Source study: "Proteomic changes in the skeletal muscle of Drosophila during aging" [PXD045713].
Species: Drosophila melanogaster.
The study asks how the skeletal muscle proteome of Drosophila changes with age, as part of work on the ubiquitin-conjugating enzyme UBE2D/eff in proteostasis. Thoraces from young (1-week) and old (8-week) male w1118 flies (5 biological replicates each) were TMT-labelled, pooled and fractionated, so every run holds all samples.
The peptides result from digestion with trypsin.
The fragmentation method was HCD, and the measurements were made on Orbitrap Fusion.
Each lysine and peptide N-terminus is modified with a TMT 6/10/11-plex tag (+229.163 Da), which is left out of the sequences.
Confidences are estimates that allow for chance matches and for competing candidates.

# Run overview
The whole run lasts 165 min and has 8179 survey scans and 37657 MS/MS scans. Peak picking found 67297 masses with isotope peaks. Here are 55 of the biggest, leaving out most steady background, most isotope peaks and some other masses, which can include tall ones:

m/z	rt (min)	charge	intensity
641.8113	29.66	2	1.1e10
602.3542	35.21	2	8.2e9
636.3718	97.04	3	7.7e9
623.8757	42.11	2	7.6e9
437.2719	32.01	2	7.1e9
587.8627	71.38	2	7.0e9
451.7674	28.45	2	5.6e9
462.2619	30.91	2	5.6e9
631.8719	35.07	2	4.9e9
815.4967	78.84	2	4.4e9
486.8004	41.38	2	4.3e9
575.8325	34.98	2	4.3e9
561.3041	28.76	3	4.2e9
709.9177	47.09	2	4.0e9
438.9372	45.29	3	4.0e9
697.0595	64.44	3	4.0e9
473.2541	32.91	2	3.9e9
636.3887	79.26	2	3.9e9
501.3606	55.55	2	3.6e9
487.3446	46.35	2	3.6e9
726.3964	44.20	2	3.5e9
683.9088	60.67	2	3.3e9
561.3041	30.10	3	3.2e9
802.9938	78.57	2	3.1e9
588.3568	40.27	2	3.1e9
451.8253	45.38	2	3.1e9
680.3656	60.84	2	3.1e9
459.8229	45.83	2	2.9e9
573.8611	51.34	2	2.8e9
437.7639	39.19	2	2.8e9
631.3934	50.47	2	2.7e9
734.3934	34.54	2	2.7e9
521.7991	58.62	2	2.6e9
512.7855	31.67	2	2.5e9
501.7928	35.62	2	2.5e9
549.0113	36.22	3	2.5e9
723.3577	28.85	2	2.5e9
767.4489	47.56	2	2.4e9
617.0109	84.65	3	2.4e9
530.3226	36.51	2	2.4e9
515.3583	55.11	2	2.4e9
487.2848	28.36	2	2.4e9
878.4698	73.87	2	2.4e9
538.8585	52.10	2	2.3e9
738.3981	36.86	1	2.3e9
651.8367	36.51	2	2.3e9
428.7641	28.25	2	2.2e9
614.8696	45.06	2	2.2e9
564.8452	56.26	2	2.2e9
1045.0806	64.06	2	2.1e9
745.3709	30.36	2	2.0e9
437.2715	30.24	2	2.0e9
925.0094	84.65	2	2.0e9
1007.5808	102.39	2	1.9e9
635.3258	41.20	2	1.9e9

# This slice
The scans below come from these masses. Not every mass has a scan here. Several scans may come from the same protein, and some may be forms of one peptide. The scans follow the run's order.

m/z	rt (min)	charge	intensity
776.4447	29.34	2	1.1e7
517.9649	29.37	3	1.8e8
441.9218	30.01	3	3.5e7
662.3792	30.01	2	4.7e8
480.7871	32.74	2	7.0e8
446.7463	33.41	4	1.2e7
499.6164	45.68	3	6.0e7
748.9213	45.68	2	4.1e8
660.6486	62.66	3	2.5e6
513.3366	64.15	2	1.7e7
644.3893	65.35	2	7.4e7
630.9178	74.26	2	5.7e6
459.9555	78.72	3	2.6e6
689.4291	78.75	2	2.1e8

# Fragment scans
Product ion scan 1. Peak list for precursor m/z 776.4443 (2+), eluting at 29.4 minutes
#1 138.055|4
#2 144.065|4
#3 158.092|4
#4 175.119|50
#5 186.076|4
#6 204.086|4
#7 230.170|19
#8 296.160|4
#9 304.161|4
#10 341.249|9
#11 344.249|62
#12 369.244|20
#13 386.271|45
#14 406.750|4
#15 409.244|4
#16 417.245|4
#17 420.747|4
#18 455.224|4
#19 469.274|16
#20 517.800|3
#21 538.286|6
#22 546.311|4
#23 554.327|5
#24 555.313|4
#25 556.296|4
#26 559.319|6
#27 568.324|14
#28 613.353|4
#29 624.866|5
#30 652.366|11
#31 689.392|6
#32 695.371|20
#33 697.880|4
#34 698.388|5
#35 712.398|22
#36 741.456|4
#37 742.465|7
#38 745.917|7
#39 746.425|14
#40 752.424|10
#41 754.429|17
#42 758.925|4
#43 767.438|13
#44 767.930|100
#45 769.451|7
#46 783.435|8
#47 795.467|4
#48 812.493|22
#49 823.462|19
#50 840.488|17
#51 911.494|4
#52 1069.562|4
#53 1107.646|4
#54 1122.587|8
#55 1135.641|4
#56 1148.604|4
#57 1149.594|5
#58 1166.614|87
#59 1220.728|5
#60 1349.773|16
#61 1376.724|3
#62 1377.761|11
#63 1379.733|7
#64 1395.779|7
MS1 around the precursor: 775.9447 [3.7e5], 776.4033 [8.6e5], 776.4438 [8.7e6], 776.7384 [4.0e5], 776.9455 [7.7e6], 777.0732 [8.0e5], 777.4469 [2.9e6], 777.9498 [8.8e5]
Peak assignments: 175.119 -> y(1) +R, 304.161 -> y(2) +E, 417.245 -> y(3) +L, 712.398 -> y(6) +PPT, 783.435 -> y(7) +A, 911.494 -> y(8) +Q, 1069.562 -> y(10) +GT, 1166.614 -> y(11) +P, 386.271 -> b(1) +R, 769.451 -> b(5), 840.488 -> b(6) +A, 420.747 -> b(6)(2+), 469.274 -> b(7)(2+) +P, 517.800 -> b(8)(2+) +P, 1135.641 -> b(9) +T, 568.324 -> b(9)(2+), 624.866 -> b(10)(2+) +L, 1377.761 -> b(11) +E, 689.392 -> b(11)(2+), 158.092 -> y(1)-NH3, 695.371 -> y(6)-NH3, 1148.604 -> y(11)-H2O, 1149.594 -> y(11)-NH3, 752.424 -> b(5)-NH3, 823.462 -> b(6)-NH3, 559.319 -> b(9)-H2O(2+), 741.456 -> a(5), 812.493 -> a(6), 1107.646 -> a(9), 1349.773 -> a(11), 767.438 -> p-H2O(2+), 767.930 -> p-NH3(2+), 296.160 -> int PPT, 409.244 -> int PPTL, 455.224 -> int PGTQA, 538.286 -> int PPTLE, 230.170 -> intact tag
Proposed sequence: RPGTQAPPTLER
Conf.: 99%
From: Fatty acid synthase (FASN1, B7Z001)

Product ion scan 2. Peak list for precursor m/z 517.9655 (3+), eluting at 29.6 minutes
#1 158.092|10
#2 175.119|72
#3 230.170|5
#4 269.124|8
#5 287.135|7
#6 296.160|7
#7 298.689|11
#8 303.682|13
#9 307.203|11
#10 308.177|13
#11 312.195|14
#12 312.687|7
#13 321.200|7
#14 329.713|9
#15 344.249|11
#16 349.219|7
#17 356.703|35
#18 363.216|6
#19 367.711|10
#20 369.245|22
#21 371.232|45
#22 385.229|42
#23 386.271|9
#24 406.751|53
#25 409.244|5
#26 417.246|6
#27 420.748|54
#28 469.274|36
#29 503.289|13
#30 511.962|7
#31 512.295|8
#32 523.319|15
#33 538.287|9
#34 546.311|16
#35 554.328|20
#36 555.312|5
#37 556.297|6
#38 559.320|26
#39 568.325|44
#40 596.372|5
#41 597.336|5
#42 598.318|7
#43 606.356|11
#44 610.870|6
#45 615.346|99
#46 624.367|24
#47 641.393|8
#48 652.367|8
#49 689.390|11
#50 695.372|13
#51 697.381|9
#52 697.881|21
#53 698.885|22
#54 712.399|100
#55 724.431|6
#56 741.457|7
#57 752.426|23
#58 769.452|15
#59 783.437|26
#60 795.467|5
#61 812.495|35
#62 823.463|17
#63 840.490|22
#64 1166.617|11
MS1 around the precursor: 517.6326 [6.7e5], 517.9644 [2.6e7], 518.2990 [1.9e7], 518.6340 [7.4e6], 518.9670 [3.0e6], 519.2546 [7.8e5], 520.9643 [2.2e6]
Same neutral mass as scan 1, at another charge and at about the same time. The peaks in common include scan 1's b(7)(2+), b(9)(2+), b(11)(2+), y(1), y(3), y(6), y(7) and y(11).
Peak assignments: 175.119 -> y(1) +R, 417.246 -> y(3) +LE, 615.346 -> y(5) +PT, 308.177 -> y(5)(2+), 712.399 -> y(6) +P, 356.703 -> y(6)(2+), 783.437 -> y(7) +A, 1166.617 -> y(11), 386.271 -> b(1) +R, 641.393 -> b(4) +PGT, 321.200 -> b(4)(2+), 769.452 -> b(5) +Q, 385.229 -> b(5)(2+), 840.490 -> b(6) +A, 420.748 -> b(6)(2+), 469.274 -> b(7)(2+) +P, 568.325 -> b(9)(2+) +PT, 689.390 -> b(11)(2+) +LE, 158.092 -> y(1)-NH3, 287.135 -> y(2)-NH3, 597.336 -> y(5)-H2O, 598.318 -> y(5)-NH3, 695.372 -> y(6)-NH3, 523.319 -> b(3)-NH3, 624.367 -> b(4)-NH3, 312.195 -> b(4)-H2O(2+), 312.687 -> b(4)-NH3(2+), 752.426 -> b(5)-NH3, 823.463 -> b(6)-NH3, 559.320 -> b(9)-H2O(2+), 741.457 -> a(5), 812.495 -> a(6), 511.962 -> p-H2O(3+), 512.295 -> p-NH3(3+), 296.160 -> int PPT, 409.244 -> int PPTL, 538.287 -> int PPTLE, 230.170 -> intact tag
Proposed sequence: RPGTQAPPTLER
Conf.: 99%
From: Fatty acid synthase (FASN1, B7Z001)

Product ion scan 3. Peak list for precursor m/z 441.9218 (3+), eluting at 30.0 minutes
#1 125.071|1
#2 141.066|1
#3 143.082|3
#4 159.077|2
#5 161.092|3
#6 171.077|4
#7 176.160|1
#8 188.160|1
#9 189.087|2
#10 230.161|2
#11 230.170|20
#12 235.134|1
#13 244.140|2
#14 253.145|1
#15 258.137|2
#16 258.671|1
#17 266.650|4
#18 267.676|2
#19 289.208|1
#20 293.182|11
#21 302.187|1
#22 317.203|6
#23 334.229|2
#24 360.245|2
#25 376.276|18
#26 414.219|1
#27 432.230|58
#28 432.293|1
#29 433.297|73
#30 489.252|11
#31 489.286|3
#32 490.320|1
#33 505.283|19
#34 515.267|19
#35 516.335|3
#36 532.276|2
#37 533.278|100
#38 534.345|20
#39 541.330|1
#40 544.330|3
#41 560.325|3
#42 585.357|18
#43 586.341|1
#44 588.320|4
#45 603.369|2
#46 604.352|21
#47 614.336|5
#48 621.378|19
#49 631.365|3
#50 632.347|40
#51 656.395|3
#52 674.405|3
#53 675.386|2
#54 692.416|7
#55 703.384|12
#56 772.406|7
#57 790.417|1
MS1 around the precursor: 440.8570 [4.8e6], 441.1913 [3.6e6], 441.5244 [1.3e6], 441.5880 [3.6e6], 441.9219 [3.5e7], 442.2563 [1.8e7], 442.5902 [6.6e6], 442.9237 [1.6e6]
Peak assignments: 376.276 -> y(1) +K, 433.297 -> y(2) +G, 534.345 -> y(3) +T, 267.676 -> y(3)(2+), 621.378 -> y(4) +S, 692.416 -> y(5) +A, 317.203 -> b(1) +S, 432.230 -> b(2) +D, 533.278 -> b(3) +T, 632.347 -> b(4) +V, 703.384 -> b(5) +A, 790.417 -> b(6) +S, 516.335 -> y(3)-H2O, 258.671 -> y(3)-H2O(2+), 603.369 -> y(4)-H2O, 604.352 -> y(4)-NH3, 302.187 -> y(4)-H2O(2+), 674.405 -> y(5)-H2O, 675.386 -> y(5)-NH3, 414.219 -> b(2)-H2O, 515.267 -> b(3)-H2O, 614.336 -> b(4)-H2O, 772.406 -> b(6)-H2O, 289.208 -> a(1), 505.283 -> a(3), 141.066 -> int AS-H2O, 159.077 -> int AS, 161.092 -> int ST-CO, 171.077 -> int ST-H2O, 189.087 -> int ST, 230.170 -> intact tag
Proposed sequence: SDTVASTGK
Conf.: 99%
From: Fatty acid synthase (FASN1, B7Z001)

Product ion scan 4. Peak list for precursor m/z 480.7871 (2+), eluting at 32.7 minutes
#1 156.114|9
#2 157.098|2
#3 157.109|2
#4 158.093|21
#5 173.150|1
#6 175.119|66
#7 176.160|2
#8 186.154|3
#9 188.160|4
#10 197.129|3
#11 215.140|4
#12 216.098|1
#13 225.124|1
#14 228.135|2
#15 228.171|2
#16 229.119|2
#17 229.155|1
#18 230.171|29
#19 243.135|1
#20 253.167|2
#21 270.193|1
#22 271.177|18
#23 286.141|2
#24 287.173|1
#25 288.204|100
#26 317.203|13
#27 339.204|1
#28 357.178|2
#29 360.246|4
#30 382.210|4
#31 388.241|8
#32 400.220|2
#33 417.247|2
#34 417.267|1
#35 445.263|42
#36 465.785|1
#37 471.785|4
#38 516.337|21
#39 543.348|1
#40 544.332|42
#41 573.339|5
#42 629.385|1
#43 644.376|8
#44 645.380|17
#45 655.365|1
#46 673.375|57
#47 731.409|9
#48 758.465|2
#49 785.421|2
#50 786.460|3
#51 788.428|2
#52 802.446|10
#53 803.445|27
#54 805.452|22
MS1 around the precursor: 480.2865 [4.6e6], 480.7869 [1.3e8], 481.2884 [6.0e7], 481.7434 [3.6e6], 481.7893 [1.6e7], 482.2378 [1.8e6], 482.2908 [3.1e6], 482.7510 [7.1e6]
Peak assignments: 175.119 -> y(1) +R, 288.204 -> y(2) +L, 417.247 -> y(3) +E, 573.339 -> y(5) +GV, 287.173 -> y(5)(2+), 644.376 -> y(6) +A, 317.203 -> b(1) +S, 388.241 -> b(2) +A, 445.263 -> b(3) +G, 544.332 -> b(4) +V, 673.375 -> b(5) +E, 786.460 -> b(6) +L, 157.109 -> y(1)-H2O, 158.093 -> y(1)-NH3, 270.193 -> y(2)-H2O, 271.177 -> y(2)-NH3, 400.220 -> y(3)-NH3, 655.365 -> b(5)-H2O, 360.246 -> a(2), 417.267 -> a(3), 516.337 -> a(4), 645.380 -> a(5), 758.465 -> a(6), 471.785 -> p-H2O(2+), 157.098 -> int GV, 215.140 -> int EL-CO, 225.124 -> int EL-H2O, 228.135 -> int AGV, 229.119 -> int VE, 243.135 -> int EL, 286.141 -> int GVE, 357.178 -> int AGVE, 230.171 -> intact tag
Proposed sequence: SAGVELR
Conf.: 99%
From: Fatty acid synthase (FASN1, B7Z001)

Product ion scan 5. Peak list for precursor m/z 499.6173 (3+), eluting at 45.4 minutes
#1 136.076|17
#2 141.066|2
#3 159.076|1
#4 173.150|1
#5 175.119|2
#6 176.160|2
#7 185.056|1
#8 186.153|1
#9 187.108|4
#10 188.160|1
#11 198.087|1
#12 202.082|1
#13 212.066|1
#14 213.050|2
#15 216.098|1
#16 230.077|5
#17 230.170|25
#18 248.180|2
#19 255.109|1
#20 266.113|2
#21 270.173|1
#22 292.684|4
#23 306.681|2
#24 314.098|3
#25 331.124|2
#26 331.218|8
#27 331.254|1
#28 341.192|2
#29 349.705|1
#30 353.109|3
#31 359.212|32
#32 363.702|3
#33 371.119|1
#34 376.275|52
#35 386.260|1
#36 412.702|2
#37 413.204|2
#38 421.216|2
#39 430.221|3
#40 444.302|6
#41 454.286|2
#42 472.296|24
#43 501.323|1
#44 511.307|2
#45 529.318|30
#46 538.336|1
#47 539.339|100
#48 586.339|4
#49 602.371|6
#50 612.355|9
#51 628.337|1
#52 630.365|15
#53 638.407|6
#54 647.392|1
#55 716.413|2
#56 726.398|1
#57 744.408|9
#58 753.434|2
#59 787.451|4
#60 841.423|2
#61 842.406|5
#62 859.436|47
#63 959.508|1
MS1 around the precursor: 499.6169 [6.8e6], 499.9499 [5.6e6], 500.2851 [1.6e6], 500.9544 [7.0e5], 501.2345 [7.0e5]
Peak assignments: 376.275 -> y(1) +K, 539.339 -> y(2) +Y, 270.173 -> y(2)(2+), 638.407 -> y(3) +V, 753.434 -> y(4) +D, 359.212 -> b(1) +E, 472.296 -> b(2) +L, 529.318 -> b(3) +G, 630.365 -> b(4) +T, 744.408 -> b(5) +N, 859.436 -> b(6) +D, 454.286 -> b(2)-H2O, 511.307 -> b(3)-H2O, 612.355 -> b(4)-H2O, 726.398 -> b(5)-H2O, 841.423 -> b(6)-H2O, 842.406 -> b(6)-NH3, 331.218 -> a(1), 444.302 -> a(2), 501.323 -> a(3), 602.371 -> a(4), 716.413 -> a(5), 141.066 -> int GT-H2O, 159.076 -> int GT, 198.087 -> int TN-H2O, 202.082 -> int ND-CO, 216.098 -> int TN, 230.077 -> int ND, 331.124 -> int TND, 136.076 -> imm(Y), 230.170 -> intact tag
Proposed sequence: ELGTNDVYK
Conf.: 99%
From: Fatty acid synthase (FASN1, B7Z001)

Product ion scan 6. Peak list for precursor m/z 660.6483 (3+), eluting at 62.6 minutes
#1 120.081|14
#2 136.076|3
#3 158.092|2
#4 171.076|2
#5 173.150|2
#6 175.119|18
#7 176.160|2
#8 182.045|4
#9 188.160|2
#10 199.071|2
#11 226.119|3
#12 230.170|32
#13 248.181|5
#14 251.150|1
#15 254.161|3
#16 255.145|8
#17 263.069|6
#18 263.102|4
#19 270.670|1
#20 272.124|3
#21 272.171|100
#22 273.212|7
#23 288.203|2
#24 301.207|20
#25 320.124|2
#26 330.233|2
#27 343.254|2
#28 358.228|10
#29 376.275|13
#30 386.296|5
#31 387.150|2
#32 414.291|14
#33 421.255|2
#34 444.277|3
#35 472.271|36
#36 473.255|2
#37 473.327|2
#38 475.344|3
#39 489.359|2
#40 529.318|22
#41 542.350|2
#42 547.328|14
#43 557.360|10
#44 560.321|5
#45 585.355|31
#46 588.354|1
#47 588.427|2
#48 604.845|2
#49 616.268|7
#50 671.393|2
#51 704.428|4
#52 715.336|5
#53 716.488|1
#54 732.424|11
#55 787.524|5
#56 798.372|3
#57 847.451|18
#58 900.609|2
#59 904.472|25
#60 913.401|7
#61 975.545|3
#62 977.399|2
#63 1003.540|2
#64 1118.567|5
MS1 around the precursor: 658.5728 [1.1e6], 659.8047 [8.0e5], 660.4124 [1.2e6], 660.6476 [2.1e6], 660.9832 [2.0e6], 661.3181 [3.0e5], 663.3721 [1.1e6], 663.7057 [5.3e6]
Peak assignments: 175.119 -> y(1) +R, 272.171 -> y(2) +P, 616.268 -> y(5) +NDD, 715.336 -> y(6) +V, 977.399 -> y(8) +DM[+15.9949], 358.228 -> b(1) +Q, 472.271 -> b(2) +N, 585.355 -> b(3) +L, 732.424 -> b(4) +F, 847.451 -> b(5) +D, 904.472 -> b(6) +G, 1003.540 -> b(7) +V, 1118.567 -> b(8) +D, 158.092 -> y(1)-NH3, 254.161 -> y(2)-H2O, 255.145 -> y(2)-NH3, 798.372 -> y(7)-CH4SO, 913.401 -> y(8)-CH4SO, 330.233 -> a(1), 444.277 -> a(2), 557.360 -> a(3), 704.428 -> a(4), 975.545 -> a(7), 263.069 -> int DM[+15.9949], 263.102 -> int FD, 272.124 -> int DGV, 320.124 -> int FDG, 387.150 -> int DGVD, 120.081 -> imm(F), 230.170 -> intact tag
Proposed sequence: QNLFDGVDM[+15.9949]VNDDPR
Conf.: 99%
From: Fatty acid synthase (FASN1, B7Z001)

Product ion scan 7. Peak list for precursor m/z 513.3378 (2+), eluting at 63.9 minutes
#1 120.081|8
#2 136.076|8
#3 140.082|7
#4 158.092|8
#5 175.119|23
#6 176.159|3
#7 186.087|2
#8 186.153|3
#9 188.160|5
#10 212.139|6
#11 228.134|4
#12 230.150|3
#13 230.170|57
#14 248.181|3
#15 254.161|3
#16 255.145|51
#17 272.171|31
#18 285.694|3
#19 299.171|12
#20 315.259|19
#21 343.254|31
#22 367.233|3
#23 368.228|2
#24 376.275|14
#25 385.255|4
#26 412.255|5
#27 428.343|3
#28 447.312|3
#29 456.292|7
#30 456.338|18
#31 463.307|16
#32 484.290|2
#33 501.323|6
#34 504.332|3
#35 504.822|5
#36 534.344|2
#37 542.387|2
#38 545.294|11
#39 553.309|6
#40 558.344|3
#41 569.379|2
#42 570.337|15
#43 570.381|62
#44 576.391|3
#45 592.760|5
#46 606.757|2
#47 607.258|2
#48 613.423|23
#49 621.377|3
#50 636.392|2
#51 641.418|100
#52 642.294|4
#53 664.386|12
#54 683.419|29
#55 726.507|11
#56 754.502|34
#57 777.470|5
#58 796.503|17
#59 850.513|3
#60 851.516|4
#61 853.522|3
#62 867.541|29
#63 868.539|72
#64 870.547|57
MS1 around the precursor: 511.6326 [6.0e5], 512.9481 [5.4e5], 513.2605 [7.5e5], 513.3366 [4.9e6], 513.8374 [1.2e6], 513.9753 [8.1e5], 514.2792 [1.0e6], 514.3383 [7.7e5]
Peak assignments: 175.119 -> y(1) +R, 272.171 -> y(2) +P, 385.255 -> y(3) +I, 456.292 -> y(4) +A, 570.337 -> y(5) +N, 683.419 -> y(6) +I, 343.254 -> b(1) +L, 456.338 -> b(2) +I, 570.381 -> b(3) +N, 641.418 -> b(4) +A, 754.502 -> b(5) +I, 158.092 -> y(1)-NH3, 254.161 -> y(2)-H2O, 255.145 -> y(2)-NH3, 368.228 -> y(3)-NH3, 553.309 -> y(5)-NH3, 315.259 -> a(1), 428.343 -> a(2), 542.387 -> a(3), 613.423 -> a(4), 726.507 -> a(5), 504.332 -> p-H2O(2+), 504.822 -> p-NH3(2+), 186.087 -> int NA, 228.134 -> int IN, 299.171 -> int INA, 412.255 -> int INAI, 230.170 -> intact tag
Proposed sequence: LINAIPR
Conf.: 99%
From: Fatty acid synthase (FASN1, B7Z001)

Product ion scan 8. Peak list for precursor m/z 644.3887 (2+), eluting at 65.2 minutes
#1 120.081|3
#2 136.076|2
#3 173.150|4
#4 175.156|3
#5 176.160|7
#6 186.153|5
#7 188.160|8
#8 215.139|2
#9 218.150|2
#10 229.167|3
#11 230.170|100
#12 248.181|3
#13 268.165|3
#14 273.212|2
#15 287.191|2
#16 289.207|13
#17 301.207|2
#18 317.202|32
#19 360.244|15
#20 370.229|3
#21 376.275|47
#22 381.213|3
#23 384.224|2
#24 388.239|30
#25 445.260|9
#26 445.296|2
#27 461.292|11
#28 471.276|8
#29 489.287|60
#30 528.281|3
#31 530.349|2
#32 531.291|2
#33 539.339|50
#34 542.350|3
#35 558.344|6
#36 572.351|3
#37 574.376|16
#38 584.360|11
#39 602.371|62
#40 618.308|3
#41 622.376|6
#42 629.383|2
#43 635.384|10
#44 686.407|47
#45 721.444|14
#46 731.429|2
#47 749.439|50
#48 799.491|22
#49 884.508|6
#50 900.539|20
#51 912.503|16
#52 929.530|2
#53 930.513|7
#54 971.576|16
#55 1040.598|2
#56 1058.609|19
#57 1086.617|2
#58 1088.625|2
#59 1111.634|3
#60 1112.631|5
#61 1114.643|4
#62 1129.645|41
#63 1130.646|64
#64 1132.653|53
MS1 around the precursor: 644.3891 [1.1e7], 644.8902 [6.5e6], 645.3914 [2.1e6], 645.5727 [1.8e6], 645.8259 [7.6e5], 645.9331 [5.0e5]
Peak assignments: 376.275 -> y(1) +K, 539.339 -> y(2) +Y, 686.407 -> y(3) +F, 799.491 -> y(4) +L, 900.539 -> y(5) +T, 971.576 -> y(6) +A, 317.202 -> b(1) +S, 388.239 -> b(2) +A, 489.287 -> b(3) +T, 602.371 -> b(4) +L, 749.439 -> b(5) +F, 912.503 -> b(6) +Y, 370.229 -> b(2)-H2O, 471.276 -> b(3)-H2O, 584.360 -> b(4)-H2O, 731.429 -> b(5)-H2O, 289.207 -> a(1), 360.244 -> a(2), 461.292 -> a(3), 574.376 -> a(4), 721.444 -> a(5), 884.508 -> a(6), 635.384 -> p-H2O(2+), 215.139 -> int TL, 120.081 -> imm(F), 136.076 -> imm(Y), 230.170 -> intact tag
Proposed sequence: SATLFYK
Conf.: 99%
From: Fatty acid synthase (FASN1, B7Z001)

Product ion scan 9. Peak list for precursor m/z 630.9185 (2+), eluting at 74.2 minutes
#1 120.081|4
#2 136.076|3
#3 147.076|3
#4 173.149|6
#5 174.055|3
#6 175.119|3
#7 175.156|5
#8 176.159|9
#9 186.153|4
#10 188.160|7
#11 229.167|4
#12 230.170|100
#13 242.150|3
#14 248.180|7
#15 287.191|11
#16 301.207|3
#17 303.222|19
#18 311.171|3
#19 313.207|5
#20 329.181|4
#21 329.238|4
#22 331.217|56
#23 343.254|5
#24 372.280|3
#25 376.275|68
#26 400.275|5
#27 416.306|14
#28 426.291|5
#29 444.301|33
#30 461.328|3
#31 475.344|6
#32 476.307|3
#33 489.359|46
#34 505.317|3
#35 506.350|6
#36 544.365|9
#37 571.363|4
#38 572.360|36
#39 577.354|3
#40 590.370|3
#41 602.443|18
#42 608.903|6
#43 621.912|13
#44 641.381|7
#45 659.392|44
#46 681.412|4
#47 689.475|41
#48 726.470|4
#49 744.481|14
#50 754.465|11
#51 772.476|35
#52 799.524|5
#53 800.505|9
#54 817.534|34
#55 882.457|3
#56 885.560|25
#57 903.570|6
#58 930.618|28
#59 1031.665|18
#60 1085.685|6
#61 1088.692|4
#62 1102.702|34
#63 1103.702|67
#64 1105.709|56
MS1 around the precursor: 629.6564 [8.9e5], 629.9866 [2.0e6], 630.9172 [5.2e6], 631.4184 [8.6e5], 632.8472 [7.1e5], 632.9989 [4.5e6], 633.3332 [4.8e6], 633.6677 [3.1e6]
Peak assignments: 376.275 -> y(1) +K, 489.359 -> y(2) +L, 602.443 -> y(3) +I, 689.475 -> y(4) +S, 817.534 -> y(5) +Q, 930.618 -> y(6) +I, 331.217 -> b(1) +T, 444.301 -> b(2) +I, 572.360 -> b(3) +Q, 659.392 -> b(4) +S, 772.476 -> b(5) +I, 885.560 -> b(6) +L, 799.524 -> y(5)-H2O, 800.505 -> y(5)-NH3, 426.291 -> b(2)-H2O, 641.381 -> b(4)-H2O, 754.465 -> b(5)-H2O, 303.222 -> a(1), 416.306 -> a(2), 544.365 -> a(3), 744.481 -> a(5), 621.912 -> p-H2O(2+), 242.150 -> int IQ, 311.171 -> int IQS-H2O, 329.181 -> int IQS, 230.170 -> intact tag
Proposed sequence: TIQSILK
Conf.: 90%
Alternative assignments: TLQSLIK (confidence 10%)
From: Fatty acid synthase (FASN1, B7Z001)

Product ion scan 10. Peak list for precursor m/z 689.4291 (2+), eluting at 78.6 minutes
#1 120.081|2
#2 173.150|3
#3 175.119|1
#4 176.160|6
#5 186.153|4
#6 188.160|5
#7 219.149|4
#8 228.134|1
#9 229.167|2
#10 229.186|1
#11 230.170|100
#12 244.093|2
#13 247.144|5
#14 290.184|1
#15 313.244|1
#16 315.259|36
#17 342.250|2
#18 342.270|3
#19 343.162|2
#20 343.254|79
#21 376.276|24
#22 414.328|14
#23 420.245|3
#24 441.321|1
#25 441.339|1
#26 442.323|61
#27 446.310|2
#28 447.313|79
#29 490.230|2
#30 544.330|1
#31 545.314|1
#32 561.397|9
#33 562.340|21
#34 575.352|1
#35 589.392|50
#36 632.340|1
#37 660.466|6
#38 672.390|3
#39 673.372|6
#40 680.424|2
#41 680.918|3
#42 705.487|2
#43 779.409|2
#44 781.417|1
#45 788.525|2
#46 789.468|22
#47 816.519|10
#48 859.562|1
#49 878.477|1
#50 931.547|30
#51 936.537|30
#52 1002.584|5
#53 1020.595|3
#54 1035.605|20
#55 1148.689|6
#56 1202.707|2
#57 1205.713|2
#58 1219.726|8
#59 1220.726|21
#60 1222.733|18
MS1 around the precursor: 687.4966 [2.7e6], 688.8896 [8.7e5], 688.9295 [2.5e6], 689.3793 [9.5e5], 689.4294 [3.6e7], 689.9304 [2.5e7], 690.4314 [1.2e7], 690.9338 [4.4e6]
Peak assignments: 376.276 -> y(1) +K, 447.313 -> y(2) +A, 562.340 -> y(3) +D, 789.468 -> y(5) +VQ, 936.537 -> y(6) +F, 1035.605 -> y(7) +V, 343.254 -> b(1) +L, 442.323 -> b(2) +V, 589.392 -> b(3) +F, 816.519 -> b(5) +VQ, 931.547 -> b(6) +D, 1002.584 -> b(7) +A, 544.330 -> y(3)-H2O, 545.314 -> y(3)-NH3, 672.390 -> y(4)-H2O, 673.372 -> y(4)-NH3, 315.259 -> a(1), 414.328 -> a(2), 561.397 -> a(3), 788.525 -> a(5), 680.424 -> p-H2O(2+), 680.918 -> p-NH3(2+), 219.149 -> int VF-CO, 228.134 -> int VQ, 244.093 -> int QD, 247.144 -> int VF, 343.162 -> int VQD, 490.230 -> int FVQD, 120.081 -> imm(F), 230.170 -> intact tag
Proposed sequence: LVFVQDAK
Conf.: 99%
From: Fatty acid synthase (FASN1, B7Z001)

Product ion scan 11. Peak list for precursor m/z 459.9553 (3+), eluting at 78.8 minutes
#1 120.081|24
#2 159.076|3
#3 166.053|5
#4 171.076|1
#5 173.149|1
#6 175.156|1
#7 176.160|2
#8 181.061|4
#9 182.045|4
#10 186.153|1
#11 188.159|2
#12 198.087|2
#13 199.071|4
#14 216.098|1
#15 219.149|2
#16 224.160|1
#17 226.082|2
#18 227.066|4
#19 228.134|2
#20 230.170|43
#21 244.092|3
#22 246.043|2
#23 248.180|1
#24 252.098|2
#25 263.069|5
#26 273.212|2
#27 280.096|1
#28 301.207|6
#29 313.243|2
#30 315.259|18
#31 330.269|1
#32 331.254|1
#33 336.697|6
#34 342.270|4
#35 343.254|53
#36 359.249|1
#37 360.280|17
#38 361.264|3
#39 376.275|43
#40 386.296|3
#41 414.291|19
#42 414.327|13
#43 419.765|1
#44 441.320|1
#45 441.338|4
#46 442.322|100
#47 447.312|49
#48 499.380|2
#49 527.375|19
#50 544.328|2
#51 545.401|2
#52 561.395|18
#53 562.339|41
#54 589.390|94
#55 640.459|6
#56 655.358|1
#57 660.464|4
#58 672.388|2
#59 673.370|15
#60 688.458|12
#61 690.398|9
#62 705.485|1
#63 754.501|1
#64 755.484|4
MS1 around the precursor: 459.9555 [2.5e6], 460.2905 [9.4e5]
The same neutral mass as scan 10, at another charge and at about the same time. Shared peaks include scan 10's b(1), b(2), b(3), y(1), y(2) and y(3).
Peak assignments: 376.275 -> y(1) +K, 447.312 -> y(2) +A, 224.160 -> y(2)(2+), 562.339 -> y(3) +D, 690.398 -> y(4) +Q, 343.254 -> b(1) +L, 442.322 -> b(2) +V, 589.390 -> b(3) +F, 688.458 -> b(4) +V, 359.249 -> y(1)-NH3, 544.328 -> y(3)-H2O, 672.388 -> y(4)-H2O, 673.370 -> y(4)-NH3, 336.697 -> y(4)-H2O(2+), 315.259 -> a(1), 414.327 -> a(2), 561.395 -> a(3), 660.464 -> a(4), 216.098 -> int QD-CO, 228.134 -> int VQ, 244.092 -> int QD, 120.081 -> imm(F), 230.170 -> intact tag
Proposed sequence: LVFVQDAK
Conf.: 99%
From: Fatty acid synthase (FASN1, B7Z001)

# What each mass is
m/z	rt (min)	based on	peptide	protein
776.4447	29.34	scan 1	RPGTQAPPTLER	FASN1
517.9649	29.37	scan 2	RPGTQAPPTLER	FASN1
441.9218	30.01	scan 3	SDTVASTGK	FASN1
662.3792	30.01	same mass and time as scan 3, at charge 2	SDTVASTGK	FASN1
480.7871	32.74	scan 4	SAGVELR	FASN1
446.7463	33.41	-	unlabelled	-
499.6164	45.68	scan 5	ELGTNDVYK	FASN1
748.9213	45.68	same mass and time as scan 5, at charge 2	ELGTNDVYK	FASN1
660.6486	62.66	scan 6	QNLFDGVDM[+15.9949]VNDDPR	FASN1
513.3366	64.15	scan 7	LINAIPR	FASN1
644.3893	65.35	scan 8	SATLFYK	FASN1
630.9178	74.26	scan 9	TIQSILK	FASN1
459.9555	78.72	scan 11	LVFVQDAK	FASN1
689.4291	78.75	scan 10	LVFVQDAK	FASN1

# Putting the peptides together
- Scans 1, 2, 3, 4, 5, 6, 7, 8, 9, 10 and 11: 9 peptides of Fatty acid synthase (FASN1, B7Z001). These scans cover residues 162-176, 1117-1125, 1144-1152, 1225-1231, 1241-1252, 1503-1510, 1901-1907, 2459-2465 and 2530-2536 of its 2540 residues.